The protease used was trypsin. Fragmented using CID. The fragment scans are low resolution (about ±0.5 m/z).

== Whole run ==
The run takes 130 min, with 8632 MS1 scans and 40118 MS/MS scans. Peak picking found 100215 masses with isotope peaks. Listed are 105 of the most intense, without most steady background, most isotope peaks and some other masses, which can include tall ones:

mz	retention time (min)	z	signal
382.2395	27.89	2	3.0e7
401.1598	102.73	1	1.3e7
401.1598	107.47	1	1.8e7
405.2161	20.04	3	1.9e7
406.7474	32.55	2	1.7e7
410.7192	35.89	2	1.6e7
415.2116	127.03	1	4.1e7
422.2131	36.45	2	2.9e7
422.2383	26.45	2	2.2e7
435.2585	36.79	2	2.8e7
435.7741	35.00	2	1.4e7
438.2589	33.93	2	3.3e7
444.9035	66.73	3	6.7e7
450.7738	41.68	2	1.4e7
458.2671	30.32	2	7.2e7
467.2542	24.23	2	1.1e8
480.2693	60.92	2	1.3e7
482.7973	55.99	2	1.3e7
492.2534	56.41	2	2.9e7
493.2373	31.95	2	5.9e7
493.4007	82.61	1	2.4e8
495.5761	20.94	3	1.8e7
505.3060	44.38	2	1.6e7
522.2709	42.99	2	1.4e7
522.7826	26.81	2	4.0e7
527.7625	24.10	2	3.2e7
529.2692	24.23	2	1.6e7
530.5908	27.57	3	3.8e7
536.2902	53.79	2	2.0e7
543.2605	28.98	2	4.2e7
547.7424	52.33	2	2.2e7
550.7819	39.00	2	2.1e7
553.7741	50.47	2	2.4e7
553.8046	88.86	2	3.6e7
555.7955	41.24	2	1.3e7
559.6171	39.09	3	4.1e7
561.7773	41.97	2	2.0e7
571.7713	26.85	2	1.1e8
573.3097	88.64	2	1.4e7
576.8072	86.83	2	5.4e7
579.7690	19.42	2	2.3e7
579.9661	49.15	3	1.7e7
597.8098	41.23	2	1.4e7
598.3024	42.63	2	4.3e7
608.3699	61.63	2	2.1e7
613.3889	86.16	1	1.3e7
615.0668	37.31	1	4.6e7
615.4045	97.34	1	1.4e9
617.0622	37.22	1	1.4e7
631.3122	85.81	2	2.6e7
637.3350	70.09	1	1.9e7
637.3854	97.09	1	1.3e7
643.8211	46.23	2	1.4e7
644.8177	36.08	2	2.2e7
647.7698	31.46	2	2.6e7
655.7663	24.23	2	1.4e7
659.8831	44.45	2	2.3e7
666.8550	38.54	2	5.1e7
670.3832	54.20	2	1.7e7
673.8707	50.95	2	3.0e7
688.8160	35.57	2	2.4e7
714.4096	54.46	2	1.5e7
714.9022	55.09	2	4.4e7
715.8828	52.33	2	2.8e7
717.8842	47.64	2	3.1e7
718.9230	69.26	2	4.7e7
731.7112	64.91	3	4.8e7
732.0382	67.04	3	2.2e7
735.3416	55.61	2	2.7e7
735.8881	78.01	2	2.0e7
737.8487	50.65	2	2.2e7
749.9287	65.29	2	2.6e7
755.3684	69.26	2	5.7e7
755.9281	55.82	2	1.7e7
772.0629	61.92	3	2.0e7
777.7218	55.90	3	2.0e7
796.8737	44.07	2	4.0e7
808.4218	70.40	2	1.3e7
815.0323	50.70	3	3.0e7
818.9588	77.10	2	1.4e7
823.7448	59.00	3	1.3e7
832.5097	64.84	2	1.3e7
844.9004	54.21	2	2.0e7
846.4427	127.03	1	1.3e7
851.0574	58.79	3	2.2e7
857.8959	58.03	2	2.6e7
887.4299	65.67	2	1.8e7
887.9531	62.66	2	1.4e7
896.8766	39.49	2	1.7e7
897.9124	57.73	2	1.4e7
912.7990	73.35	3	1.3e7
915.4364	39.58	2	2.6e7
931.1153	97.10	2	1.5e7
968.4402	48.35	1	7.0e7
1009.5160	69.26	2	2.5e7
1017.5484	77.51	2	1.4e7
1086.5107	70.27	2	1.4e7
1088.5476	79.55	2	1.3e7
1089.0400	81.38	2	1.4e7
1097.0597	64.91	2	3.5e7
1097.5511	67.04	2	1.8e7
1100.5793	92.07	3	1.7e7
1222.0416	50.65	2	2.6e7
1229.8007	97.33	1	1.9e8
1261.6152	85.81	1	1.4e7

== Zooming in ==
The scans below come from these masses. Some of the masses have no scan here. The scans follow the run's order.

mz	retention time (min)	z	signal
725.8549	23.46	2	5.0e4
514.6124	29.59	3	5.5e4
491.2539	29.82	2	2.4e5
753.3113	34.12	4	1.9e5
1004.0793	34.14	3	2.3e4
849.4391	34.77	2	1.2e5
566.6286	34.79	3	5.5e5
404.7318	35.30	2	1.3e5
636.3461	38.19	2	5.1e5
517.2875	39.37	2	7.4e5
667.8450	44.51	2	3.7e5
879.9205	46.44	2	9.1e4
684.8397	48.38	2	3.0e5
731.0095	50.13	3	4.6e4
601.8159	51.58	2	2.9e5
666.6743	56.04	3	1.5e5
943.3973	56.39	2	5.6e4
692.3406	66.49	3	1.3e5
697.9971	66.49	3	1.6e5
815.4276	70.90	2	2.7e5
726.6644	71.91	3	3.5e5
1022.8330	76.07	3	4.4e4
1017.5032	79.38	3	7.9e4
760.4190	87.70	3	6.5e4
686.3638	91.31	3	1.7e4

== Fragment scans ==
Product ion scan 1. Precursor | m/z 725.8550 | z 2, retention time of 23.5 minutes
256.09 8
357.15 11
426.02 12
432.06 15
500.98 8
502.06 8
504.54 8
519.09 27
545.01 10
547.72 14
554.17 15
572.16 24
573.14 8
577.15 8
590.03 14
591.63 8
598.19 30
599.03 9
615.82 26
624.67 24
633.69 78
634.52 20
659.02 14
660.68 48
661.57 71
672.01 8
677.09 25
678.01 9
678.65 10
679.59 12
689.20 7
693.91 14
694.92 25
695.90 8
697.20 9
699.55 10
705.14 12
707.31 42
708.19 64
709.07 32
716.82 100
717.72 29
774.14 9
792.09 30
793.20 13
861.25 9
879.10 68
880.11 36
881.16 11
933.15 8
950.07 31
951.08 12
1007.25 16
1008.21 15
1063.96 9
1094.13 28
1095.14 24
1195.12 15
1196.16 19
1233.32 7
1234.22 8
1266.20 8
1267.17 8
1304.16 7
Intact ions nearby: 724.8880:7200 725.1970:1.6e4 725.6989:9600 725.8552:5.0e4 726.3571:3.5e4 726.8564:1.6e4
First choice: AIATSQSDSASDVAK
Estimated probability: 0.99
Annotated peaks:
- 716.82: parent-H2O++
- 633.69: y13++
- 879.10: y9+
- 880.11: y9+ 13C
- 792.09: y8+
- 598.19: y12++
- 1094.13: y11+
- 519.09: y5+
- 677.09: y7+
- 572.16: b6+
- 1095.14: y11+ 13C
- 1007.25: y10+
- 1195.12: y12+
- 554.17: b6-H2O+
- 432.06: y4+
- 590.03: y6+
- 659.02: b7+
- 547.72: y11++
- 793.20: y8+ 13C
- 426.02: b5-H2O+
- 357.15: b4+
- 678.01: y7+ 13C
- 774.14: b8+
- 861.25: b9+
- 502.06: y5-NH3+
- 504.54: y10++
- 500.98: y5-H2O+
- 256.09: b3+
- 1266.20: y13+
- 1304.16: b14+
- 1233.32: b13+

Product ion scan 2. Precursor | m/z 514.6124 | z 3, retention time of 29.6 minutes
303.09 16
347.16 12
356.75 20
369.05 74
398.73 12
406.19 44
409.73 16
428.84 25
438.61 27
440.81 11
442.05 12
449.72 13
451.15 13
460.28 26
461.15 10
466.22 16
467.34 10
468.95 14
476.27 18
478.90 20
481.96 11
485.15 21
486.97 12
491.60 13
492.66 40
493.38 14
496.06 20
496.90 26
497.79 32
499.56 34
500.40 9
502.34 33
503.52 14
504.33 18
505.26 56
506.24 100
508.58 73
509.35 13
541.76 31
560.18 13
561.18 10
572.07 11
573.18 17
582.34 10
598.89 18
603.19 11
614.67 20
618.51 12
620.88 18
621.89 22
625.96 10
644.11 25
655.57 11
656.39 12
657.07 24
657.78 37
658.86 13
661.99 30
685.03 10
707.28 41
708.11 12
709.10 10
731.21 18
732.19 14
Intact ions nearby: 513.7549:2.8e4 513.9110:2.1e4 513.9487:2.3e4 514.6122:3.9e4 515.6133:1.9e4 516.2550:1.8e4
First choice: KSAQHC(+57.02)VSALLTAR
Estimated probability: 0.99
Annotated peaks:
- 508.58: parent-H2O+++
- 406.19: b7++
- 707.28: y13++
- 541.76: b10++
- 460.28: y4+
- 496.06: y9++
- 449.72: b8++
- 347.16: y3+
- 461.15: y4+ 13C

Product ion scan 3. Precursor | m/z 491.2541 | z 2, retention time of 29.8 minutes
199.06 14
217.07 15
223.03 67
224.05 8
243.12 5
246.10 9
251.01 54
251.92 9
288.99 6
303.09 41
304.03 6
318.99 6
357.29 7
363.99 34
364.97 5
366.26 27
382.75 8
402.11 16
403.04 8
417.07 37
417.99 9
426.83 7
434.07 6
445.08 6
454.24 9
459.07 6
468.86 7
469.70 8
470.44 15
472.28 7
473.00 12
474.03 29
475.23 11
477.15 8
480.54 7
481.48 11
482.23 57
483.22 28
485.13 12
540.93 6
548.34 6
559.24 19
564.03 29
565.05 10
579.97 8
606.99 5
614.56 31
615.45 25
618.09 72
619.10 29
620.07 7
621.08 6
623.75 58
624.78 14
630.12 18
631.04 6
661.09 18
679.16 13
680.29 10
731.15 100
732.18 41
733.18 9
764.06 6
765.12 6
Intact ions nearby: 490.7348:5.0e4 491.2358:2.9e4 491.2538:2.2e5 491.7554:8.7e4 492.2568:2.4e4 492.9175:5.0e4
First choice: SYIESVGAR
Estimated probability: 0.98
Annotated peaks:
- 731.15: y7+
- 618.09: y6+
- 223.03: a2+
- 482.23: parent-H2O++
- 251.01: b2+
- 303.09: y3+
- 732.18: y7+ 13C
- 363.99: b3+
- 619.10: y6+ 13C
- 366.26: y7++
- 661.09: b6-H2O+
- 402.11: y4+
- 679.16: b6+
- 246.10: y2+
- 579.97: b5+
- 364.97: b3+ 13C

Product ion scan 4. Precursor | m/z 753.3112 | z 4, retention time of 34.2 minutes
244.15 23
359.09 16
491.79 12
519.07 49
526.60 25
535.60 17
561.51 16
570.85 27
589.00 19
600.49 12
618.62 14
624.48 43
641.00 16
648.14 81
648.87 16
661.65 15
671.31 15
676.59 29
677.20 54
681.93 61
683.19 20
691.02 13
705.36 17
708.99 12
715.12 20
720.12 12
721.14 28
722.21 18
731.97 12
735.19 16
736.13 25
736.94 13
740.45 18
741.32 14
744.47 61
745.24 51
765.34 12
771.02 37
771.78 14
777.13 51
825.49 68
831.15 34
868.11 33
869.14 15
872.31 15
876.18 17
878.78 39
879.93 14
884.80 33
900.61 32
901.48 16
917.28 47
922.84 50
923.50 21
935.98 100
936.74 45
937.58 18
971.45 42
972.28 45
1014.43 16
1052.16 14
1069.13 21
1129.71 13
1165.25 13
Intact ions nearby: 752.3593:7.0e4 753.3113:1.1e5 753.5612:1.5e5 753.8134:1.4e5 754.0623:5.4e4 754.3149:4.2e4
First choice: VSHETGSFC(+57.02)HIEENDGAASNDAYC(+57.02)DPK
Estimated probability: 0.99
Annotated peaks:
- 935.98: b17++
- 648.14: b18+++
- 681.93: y5+
- 777.13: b22+++
- 519.07: y4+
- 971.45: b18++
- 878.78: y16++
- 884.80: b24+++
- 868.11: y7+
- 900.61: b16++
- 736.13: y6-NH3+
- 244.15: y2+
- 1069.13: y9+
- 715.12: b20+++
- 735.19: y6-H2O+
- 359.09: y3+
- 869.14: y7+ 13C
- 1052.16: y9-NH3+
- 1129.71: b21++
- 736.94: y6-NH3+ 13C
- 1165.25: b22++
- 491.79: y8++

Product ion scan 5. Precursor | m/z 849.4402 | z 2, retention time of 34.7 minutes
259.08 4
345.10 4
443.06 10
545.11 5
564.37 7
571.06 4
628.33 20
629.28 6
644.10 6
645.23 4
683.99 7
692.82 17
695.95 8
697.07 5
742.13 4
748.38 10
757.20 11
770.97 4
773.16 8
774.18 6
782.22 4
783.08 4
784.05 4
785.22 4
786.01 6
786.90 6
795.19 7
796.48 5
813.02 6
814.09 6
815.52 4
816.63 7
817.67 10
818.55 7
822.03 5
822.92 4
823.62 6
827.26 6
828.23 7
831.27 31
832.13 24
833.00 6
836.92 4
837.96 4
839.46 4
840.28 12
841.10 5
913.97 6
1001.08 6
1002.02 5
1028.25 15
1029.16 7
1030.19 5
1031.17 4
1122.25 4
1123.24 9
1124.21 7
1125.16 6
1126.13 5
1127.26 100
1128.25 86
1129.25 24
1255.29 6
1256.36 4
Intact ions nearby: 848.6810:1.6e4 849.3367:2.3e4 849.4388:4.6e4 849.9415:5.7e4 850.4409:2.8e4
First choice: ALEEKPQEEVAEVAR
Estimated probability: 0.99
Annotated peaks:
- 1127.26: y10+
- 1128.25: y10+ 13C
- 628.33: y11++
- 692.82: y12++
- 840.28: parent-H2O++
- 757.20: y13++
- 443.06: b4+
- 748.38: y13-H2O++
- 773.16: y7+
- 644.10: y6+
- 545.11: y5+
- 345.10: y3+
- 571.06: b5+

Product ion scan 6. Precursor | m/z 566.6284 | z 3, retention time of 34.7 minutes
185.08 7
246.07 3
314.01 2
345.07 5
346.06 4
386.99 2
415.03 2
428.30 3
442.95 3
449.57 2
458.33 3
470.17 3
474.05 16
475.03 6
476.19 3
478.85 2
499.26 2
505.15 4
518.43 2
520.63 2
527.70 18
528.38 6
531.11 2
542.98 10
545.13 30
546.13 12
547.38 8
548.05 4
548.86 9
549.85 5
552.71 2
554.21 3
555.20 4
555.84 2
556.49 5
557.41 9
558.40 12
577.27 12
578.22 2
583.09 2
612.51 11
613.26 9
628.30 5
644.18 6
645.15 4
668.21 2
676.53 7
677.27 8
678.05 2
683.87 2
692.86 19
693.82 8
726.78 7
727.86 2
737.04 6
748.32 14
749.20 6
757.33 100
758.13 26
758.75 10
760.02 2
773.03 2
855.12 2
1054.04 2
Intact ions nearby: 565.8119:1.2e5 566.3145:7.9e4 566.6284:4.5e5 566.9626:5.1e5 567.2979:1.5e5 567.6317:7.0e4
Same neutral mass as scan 5, at another charge and at about the same time. The peaks in common include that scan's y3+, y5+, y6+, y11++, y12++ and y13++.
First choice: ALEEKPQEEVAEVAR
Estimated probability: 0.99
Annotated peaks:
- 757.33: y13++
- 545.13: y5+
- 692.86: y12++
- 527.70: b9++
- 474.05: y4+
- 748.32: y13-H2O++
- 546.13: y5+ 13C
- 577.27: b10++
- 612.51: b11++
- 542.98: y14+++
- 677.27: b12++
- 726.78: b13++
- 185.08: b2+
- 644.18: y6+
- 475.03: y4+ 13C
- 628.30: y11++
- 345.07: y3+
- 246.07: y2+
- 554.21: b5-NH3+
- 386.99: y7++
- 314.01: b3+
- 668.21: b6+

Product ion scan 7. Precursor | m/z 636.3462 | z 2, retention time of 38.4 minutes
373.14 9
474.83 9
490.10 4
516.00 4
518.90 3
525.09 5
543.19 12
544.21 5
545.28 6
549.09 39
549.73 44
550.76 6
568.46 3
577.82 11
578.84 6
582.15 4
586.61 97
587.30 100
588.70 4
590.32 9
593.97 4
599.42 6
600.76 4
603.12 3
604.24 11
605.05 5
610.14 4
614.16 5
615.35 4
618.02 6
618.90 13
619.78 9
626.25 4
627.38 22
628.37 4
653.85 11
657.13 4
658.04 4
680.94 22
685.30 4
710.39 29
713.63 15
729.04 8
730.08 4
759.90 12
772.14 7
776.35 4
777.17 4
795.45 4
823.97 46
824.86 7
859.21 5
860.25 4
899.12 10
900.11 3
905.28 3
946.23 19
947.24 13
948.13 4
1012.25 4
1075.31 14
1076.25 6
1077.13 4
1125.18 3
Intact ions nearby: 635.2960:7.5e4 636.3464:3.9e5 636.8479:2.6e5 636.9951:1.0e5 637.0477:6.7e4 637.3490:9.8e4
First choice: VPESSNDGILLK
Estimated probability: 0.99
Annotated peaks:
- 587.30: y11++
- 627.38: parent-H2O++
- 946.23: y9+
- 1075.31: y10+
- 947.24: y9+ 13C
- 543.19: y5+
- 899.12: b9+
- 373.14: y3+
- 729.04: b7+
- 772.14: y7+
- 1076.25: y10+ 13C
- 544.21: y5+ 13C
- 614.16: b6+
- 859.21: y8+
- 525.09: y5-H2O+
- 730.08: b7+ 13C
- 1012.25: b10+
- 900.11: b9+ 13C

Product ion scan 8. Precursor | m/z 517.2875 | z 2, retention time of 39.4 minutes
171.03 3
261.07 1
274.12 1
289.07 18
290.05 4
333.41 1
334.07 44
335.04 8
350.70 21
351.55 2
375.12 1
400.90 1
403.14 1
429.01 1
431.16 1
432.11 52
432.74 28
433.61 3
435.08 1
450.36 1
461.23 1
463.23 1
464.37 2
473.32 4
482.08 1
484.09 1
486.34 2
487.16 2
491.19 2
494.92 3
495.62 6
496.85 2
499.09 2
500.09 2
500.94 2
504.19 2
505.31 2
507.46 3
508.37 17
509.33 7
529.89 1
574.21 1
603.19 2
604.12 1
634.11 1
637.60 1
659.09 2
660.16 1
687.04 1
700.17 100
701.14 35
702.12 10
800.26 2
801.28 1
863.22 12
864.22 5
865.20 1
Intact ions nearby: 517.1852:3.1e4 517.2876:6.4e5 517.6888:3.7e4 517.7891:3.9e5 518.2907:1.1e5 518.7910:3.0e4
First choice: GLYPVETVR
Estimated probability: 0.99
Annotated peaks:
- 700.17: y6+
- 432.11: y7++
- 334.07: b3+
- 701.14: y6+ 13C
- 350.70: y6++
- 508.37: parent-H2O++
- 863.22: y7+
- 864.22: y7+ 13C
- 171.03: b2+
- 504.19: y4+

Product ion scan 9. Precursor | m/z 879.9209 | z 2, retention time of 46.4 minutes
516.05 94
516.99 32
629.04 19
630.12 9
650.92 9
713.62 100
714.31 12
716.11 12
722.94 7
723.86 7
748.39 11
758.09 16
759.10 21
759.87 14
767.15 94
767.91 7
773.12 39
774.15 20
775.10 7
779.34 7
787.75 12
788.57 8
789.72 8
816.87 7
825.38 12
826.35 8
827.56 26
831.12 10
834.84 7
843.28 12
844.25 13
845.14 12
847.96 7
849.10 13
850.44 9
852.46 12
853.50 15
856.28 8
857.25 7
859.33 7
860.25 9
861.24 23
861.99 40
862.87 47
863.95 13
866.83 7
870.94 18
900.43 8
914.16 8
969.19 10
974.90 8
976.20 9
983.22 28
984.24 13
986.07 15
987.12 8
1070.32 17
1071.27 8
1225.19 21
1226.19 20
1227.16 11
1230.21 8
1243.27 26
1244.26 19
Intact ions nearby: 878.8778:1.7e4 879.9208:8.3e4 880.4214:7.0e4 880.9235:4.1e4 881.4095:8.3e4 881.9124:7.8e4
First choice: ALENTC(+57.02)SPIGSLPEDR
Estimated probability: 0.99
Annotated peaks:
- 516.05: y4+
- 773.12: y7+
- 516.99: y4+ 13C
- 983.22: y9+
- 1243.27: b12+
- 759.10: b7-NH3+
- 774.15: y7+ 13C
- 629.04: y5+
- 1244.26: b12+ 13C
- 870.94: parent-H2O++
- 1070.32: y10+
- 758.09: b7-H2O+
- 986.07: b9+
- 984.24: y9+ 13C
- 844.25: y15++
- 716.11: y6+
- 787.75: y14++
- 969.19: b9-NH3+
- 630.12: y5+ 13C
- 987.12: b9+ 13C
- 1071.27: y10+ 13C
- 1230.21: y11+

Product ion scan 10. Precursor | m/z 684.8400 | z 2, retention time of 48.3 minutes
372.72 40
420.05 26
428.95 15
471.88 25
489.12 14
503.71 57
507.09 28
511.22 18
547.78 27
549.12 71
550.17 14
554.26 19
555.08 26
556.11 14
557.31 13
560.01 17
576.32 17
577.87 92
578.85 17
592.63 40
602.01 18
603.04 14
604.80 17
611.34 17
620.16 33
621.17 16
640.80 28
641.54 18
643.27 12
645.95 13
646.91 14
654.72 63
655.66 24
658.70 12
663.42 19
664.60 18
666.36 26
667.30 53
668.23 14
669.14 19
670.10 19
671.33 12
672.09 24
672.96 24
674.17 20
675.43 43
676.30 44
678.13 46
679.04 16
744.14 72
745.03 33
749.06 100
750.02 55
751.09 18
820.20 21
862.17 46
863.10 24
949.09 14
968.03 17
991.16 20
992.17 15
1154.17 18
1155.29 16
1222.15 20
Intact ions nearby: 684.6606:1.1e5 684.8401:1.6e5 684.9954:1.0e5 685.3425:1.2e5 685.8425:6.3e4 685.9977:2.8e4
First choice: LTYELAEEC(+57.02)IK
Estimated probability: 0.99
Annotated peaks:
- 749.06: y6+
- 577.87: y9++
- 549.12: y4+
- 750.02: y6+ 13C
- 678.13: y5+
- 862.17: y7+
- 675.43: parent-H2O++
- 620.16: b5+
- 507.09: b4+
- 420.05: y3+
- 863.10: y7+ 13C
- 820.20: b7+
- 679.04: y5+ 13C
- 621.17: b5+ 13C
- 550.17: y4+ 13C
- 489.12: b4-H2O+

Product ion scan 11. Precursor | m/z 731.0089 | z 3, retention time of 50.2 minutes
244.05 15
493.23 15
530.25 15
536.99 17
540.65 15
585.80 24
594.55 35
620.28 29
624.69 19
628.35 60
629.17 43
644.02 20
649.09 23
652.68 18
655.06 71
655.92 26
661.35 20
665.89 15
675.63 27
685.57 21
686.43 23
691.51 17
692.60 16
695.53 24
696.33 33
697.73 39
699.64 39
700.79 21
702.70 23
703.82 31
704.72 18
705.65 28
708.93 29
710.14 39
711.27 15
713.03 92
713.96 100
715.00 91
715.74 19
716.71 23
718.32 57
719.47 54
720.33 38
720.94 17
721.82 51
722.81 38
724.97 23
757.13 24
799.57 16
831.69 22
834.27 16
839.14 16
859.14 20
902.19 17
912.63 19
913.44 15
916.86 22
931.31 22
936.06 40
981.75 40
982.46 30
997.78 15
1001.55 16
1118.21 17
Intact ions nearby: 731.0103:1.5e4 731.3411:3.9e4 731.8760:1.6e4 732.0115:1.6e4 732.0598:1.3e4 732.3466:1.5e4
First choice: VETGHADLIHDVQMDYYGK
Estimated probability: 0.99
Annotated peaks:
- 655.06: y17+++
- 628.35: y10++
- 981.75: y17++
- 710.14: b7+
- 594.55: b11++
- 585.80: b11-H2O++
- 831.69: b15++
- 931.31: y16++
- 834.27: y14++
- 530.25: y4+
- 711.27: b7+ 13C

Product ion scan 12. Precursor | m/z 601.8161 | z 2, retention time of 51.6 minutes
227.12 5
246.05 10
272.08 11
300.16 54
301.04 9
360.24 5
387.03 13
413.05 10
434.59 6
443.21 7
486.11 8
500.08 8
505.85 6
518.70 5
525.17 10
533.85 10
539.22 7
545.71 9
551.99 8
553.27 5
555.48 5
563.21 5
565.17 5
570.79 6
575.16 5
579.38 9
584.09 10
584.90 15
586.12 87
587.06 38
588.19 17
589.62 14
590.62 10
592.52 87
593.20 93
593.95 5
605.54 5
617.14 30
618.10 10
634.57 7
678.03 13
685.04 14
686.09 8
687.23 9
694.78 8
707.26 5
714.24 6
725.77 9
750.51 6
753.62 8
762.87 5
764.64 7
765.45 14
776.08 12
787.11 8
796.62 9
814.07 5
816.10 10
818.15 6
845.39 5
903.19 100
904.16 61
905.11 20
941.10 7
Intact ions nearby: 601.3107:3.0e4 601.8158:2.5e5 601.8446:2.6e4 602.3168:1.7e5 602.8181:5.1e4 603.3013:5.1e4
First choice: IWSMVPQDVK
Estimated probability: 0.99
Annotated peaks:
- 903.19: y8+
- 586.12: y5+
- 592.52: parent-H2O++
- 904.16: y8+ 13C
- 300.16: b2+
- 587.06: y5+ 13C
- 617.14: b5+
- 685.04: y6+
- 387.03: b3+
- 272.08: a2+
- 246.05: y2+
- 816.10: y7+
- 618.10: b5+ 13C
- 686.09: y6+ 13C
- 500.08: b4-H2O+
- 714.24: b6+

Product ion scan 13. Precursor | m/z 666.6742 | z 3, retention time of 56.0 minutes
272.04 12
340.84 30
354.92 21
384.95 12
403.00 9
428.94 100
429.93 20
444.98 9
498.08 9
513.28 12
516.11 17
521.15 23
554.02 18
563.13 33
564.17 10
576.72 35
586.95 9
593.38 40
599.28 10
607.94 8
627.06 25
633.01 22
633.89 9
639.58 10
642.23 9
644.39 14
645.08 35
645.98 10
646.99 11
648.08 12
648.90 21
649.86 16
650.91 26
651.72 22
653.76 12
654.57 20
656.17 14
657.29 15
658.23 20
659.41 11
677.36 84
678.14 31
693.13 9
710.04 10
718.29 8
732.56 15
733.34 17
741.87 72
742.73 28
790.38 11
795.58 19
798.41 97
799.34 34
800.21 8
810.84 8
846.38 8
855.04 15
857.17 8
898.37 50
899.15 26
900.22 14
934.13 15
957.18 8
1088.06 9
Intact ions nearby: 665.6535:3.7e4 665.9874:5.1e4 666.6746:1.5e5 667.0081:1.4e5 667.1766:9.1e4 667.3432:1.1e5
First choice: MASILEPSKPSFFPAM(+15.99)TK
Estimated probability: 0.99
Annotated peaks:
- 798.41: y14++
- 677.36: y12++
- 741.87: y13++
- 898.37: y16++
- 645.08: b6+ or b12++
- 563.13: y5+
- 521.15: y9++
- 516.11: b5+
- 855.04: y15++
- 934.13: y17++
- 272.04: b3-H2O+
- 564.17: y5+ 13C
- 403.00: b4+
- 498.08: b5-H2O+
- 718.29: b13++
- 857.17: y7+
- 957.18: b9+

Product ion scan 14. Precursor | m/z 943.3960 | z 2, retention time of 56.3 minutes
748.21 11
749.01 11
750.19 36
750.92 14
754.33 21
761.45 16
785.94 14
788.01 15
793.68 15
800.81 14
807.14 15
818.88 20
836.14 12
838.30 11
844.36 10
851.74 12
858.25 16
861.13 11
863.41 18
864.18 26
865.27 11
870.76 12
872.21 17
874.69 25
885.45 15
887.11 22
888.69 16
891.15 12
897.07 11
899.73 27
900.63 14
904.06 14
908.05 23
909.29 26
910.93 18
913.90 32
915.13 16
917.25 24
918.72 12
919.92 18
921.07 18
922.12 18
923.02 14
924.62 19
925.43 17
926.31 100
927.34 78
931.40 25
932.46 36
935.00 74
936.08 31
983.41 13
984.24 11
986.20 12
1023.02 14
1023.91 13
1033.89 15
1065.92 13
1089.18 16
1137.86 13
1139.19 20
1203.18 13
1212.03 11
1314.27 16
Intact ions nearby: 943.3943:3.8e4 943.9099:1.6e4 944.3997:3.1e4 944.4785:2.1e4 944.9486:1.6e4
First choice: C(+57.02)LSGDNTC(+57.02)DPASQWFK
Estimated probability: 0.90
Annotated peaks:
- 863.41: y7+
- 748.21: b7+

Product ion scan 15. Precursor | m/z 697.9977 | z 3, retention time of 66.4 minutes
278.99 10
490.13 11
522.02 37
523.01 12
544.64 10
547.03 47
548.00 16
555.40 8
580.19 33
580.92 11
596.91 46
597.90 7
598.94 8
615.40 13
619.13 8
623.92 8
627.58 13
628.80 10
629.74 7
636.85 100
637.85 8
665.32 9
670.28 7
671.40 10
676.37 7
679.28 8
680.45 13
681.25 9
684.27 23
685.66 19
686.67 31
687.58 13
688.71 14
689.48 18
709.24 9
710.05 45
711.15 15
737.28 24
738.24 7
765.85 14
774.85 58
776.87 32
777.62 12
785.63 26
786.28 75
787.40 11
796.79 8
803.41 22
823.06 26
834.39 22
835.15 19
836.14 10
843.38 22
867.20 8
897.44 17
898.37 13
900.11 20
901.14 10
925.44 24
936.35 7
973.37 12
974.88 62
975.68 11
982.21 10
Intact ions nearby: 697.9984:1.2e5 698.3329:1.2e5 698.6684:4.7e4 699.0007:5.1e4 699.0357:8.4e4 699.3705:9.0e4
First choice: no reliable match

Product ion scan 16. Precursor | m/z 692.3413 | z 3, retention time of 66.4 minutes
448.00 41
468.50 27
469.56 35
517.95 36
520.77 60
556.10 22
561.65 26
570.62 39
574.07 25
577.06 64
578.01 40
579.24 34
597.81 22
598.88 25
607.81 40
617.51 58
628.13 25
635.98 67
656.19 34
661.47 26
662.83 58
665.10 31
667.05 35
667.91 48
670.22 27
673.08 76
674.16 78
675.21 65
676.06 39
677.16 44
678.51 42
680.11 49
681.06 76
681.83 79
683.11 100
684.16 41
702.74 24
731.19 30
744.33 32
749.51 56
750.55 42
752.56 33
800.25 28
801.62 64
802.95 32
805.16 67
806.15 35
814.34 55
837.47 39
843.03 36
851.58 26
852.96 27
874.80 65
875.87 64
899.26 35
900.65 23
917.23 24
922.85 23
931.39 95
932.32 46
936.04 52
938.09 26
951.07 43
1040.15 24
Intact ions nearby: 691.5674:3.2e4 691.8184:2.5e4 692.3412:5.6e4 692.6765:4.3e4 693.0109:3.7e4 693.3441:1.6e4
First choice: VNLFVDHSQVMDLEC(+57.02)LR
Estimated probability: 0.99
Annotated peaks:
- 931.39: y15++
- 635.98: b11++
- 805.16: y6+
- 874.80: y14++
- 577.06: y4+
- 520.77: b9++
- 814.34: b14++
- 951.07: b16++
- 448.00: y3+
- 517.95: y8++
- 806.15: y6+ 13C
- 670.22: b6-H2O+
- 468.50: y7++
- 561.65: b10-NH3++ or b10-H2O++
- 1040.15: b9+
- 556.10: b5-NH3+

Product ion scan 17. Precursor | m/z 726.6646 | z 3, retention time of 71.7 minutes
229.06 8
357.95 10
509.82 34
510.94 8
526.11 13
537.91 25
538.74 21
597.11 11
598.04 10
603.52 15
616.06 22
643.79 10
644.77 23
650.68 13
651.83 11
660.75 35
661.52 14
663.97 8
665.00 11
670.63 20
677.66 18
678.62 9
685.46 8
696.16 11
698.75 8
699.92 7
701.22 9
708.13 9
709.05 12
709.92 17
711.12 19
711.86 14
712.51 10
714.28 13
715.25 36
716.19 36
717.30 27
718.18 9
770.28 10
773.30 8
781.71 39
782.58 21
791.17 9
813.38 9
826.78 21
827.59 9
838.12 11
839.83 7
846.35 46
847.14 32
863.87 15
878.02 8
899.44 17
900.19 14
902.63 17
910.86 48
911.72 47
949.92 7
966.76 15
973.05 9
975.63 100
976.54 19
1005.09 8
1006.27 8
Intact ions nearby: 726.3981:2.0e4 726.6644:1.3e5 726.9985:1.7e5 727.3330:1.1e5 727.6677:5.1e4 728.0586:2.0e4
First choice: DLEEEIENMGGHLNAYTSR
Estimated probability: 0.99
Annotated peaks:
- 975.63: y17++
- 910.86: y16++
- 846.35: y15++
- 781.71: y14++
- 660.75: y12++
- 509.82: y9++
- 616.06: b5+
- 826.78: b15++
- 677.66: b12++
- 526.11: y4+
- 597.11: y5+
- 229.06: b2+
- 949.92: b17-H2O++

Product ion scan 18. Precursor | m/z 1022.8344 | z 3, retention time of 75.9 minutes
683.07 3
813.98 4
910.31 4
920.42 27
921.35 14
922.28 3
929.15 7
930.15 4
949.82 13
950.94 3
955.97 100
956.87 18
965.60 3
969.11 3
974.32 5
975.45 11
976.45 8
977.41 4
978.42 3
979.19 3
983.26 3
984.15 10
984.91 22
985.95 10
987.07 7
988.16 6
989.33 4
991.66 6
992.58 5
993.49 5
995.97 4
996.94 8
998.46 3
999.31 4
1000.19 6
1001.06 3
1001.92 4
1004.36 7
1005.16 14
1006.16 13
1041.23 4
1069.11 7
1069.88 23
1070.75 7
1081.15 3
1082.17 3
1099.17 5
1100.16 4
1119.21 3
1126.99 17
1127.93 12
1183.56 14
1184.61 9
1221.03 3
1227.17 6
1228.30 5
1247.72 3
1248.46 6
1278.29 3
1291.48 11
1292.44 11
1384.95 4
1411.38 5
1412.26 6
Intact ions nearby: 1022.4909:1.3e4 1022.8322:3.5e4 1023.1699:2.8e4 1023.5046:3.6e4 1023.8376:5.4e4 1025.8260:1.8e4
First choice: SNPWSELDGLQPETTIINEHLGNINM(+15.99)K
Estimated probability: 0.90
Annotated peaks:
- 955.97: y25+++
- 920.42: y16++
- 1069.88: y19++
- 984.91: y17++
- 1126.99: y20++
- 1183.56: y21++
- 1291.48: y23++
- 975.45: y17-H2O++
- 1041.23: y18++

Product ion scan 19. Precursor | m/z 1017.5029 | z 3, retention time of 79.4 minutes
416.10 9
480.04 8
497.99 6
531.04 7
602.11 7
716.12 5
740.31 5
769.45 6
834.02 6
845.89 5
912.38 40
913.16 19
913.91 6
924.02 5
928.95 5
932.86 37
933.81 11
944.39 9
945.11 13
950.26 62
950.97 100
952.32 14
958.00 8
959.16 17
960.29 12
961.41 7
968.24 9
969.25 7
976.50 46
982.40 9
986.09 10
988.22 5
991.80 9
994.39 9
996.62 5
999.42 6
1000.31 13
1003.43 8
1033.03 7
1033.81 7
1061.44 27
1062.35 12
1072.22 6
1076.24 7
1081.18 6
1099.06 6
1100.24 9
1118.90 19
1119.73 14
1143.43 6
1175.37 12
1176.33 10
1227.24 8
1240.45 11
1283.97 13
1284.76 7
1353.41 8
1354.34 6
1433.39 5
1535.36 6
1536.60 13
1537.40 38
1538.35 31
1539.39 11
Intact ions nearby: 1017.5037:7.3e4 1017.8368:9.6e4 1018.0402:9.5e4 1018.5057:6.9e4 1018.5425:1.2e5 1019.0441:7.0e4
Relative to scan 18, this peptide measures about 15.99 Da lighter. Moved by the same mass, divided by the ion's charge: scan 18's y17++ to 976.50, y18++ to 1033.03, y19++ to 1061.44, y20++ to 1118.90, y21++ to 1175.37.
First choice: SNPWSELDGLQPETTIINEHLGNINMK
Estimated probability: 0.90
Annotated peaks:
- 950.97: y25+++
- 976.50: y17++
- 932.86: b17-H2O++
- 1061.44: y19++
- 1118.90: y20++
- 1283.97: y23++
- 1536.60: b14-H2O+
- 1175.37: y21++
- 1240.45: y22++
- 1033.03: y18++

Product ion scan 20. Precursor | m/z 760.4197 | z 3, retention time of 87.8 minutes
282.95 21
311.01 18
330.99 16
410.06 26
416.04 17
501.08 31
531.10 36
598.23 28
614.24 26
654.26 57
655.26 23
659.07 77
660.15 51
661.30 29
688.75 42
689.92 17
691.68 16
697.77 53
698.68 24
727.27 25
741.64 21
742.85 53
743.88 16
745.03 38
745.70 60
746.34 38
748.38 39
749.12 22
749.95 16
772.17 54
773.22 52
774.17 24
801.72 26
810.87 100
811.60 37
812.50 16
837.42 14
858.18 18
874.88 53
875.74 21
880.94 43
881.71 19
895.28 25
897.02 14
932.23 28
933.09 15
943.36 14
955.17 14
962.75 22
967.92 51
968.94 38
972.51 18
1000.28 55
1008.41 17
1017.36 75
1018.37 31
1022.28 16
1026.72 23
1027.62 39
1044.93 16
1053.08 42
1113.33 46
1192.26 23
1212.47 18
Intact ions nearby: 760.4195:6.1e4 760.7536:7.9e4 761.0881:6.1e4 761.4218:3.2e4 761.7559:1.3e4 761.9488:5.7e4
First choice: LLEPFTHDQLLSLLQDAVAR
Estimated probability: 0.99
Annotated peaks:
- 810.87: b14++
- 659.07: y6+
- 1017.36: b18++
- 654.26: b11++
- 772.17: y7+
- 874.88: b15++
- 697.77: b12++
- 967.92: b17++
- 1053.08: b19++
- 531.10: y5+
- 932.23: b16++
- 801.72: b14-H2O++
- 1026.72: y18++
- 962.75: y17++
- 972.51: y9+
- 1008.41: b18-H2O++
- 416.04: y4+

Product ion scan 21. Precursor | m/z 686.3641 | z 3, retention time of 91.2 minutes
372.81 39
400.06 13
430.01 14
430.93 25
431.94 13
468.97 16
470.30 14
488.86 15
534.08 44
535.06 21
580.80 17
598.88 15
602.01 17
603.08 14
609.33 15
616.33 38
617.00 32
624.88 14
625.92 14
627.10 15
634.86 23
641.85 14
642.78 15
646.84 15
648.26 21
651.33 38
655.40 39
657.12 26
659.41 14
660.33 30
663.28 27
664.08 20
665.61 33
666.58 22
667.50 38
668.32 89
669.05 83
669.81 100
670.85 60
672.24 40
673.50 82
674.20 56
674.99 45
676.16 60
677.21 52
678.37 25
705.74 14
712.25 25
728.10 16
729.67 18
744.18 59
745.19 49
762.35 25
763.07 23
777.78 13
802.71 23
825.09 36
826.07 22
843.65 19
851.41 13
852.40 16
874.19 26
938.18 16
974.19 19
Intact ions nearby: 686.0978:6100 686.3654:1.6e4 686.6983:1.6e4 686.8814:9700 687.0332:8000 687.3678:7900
First choice: ISLGDILLMDGGQPLPFDR
Estimated probability: 0.90
Annotated peaks:
- 673.50: y12++
- 744.18: y6+
- 534.08: y4+
- 617.00: y11++
- 657.12: b13++
- 762.35: b15++
- 712.25: b7+
- 535.06: y4+ 13C
- 729.67: y13++
- 705.74: b14++

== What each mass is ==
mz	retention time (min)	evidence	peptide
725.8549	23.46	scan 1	AIATSQSDSASDVAK
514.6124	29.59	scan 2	KSAQHC(+57.02)VSALLTAR
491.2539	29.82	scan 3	SYIESVGAR
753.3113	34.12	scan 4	VSHETGSFC(+57.02)HIEENDGAASNDAYC(+57.02)DPK
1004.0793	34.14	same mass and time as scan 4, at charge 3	VSHETGSFC(+57.02)HIEENDGAASNDAYC(+57.02)DPK
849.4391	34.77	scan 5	ALEEKPQEEVAEVAR
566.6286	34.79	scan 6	ALEEKPQEEVAEVAR
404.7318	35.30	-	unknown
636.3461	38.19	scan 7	VPESSNDGILLK
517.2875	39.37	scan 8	GLYPVETVR
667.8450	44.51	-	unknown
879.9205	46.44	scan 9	ALENTC(+57.02)SPIGSLPEDR
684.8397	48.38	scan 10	LTYELAEEC(+57.02)IK
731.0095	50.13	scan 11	VETGHADLIHDVQMDYYGK
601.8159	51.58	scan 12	IWSMVPQDVK
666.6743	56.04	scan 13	MASILEPSKPSFFPAM(+15.99)TK
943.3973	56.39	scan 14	C(+57.02)LSGDNTC(+57.02)DPASQWFK
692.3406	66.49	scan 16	VNLFVDHSQVMDLEC(+57.02)LR
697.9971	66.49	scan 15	unknown
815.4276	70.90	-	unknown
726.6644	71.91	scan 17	DLEEEIENMGGHLNAYTSR
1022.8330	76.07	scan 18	SNPWSELDGLQPETTIINEHLGNINM(+15.99)K
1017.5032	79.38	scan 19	SNPWSELDGLQPETTIINEHLGNINMK
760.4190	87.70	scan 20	LLEPFTHDQLLSLLQDAVAR
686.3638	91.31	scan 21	ISLGDILLMDGGQPLPFDR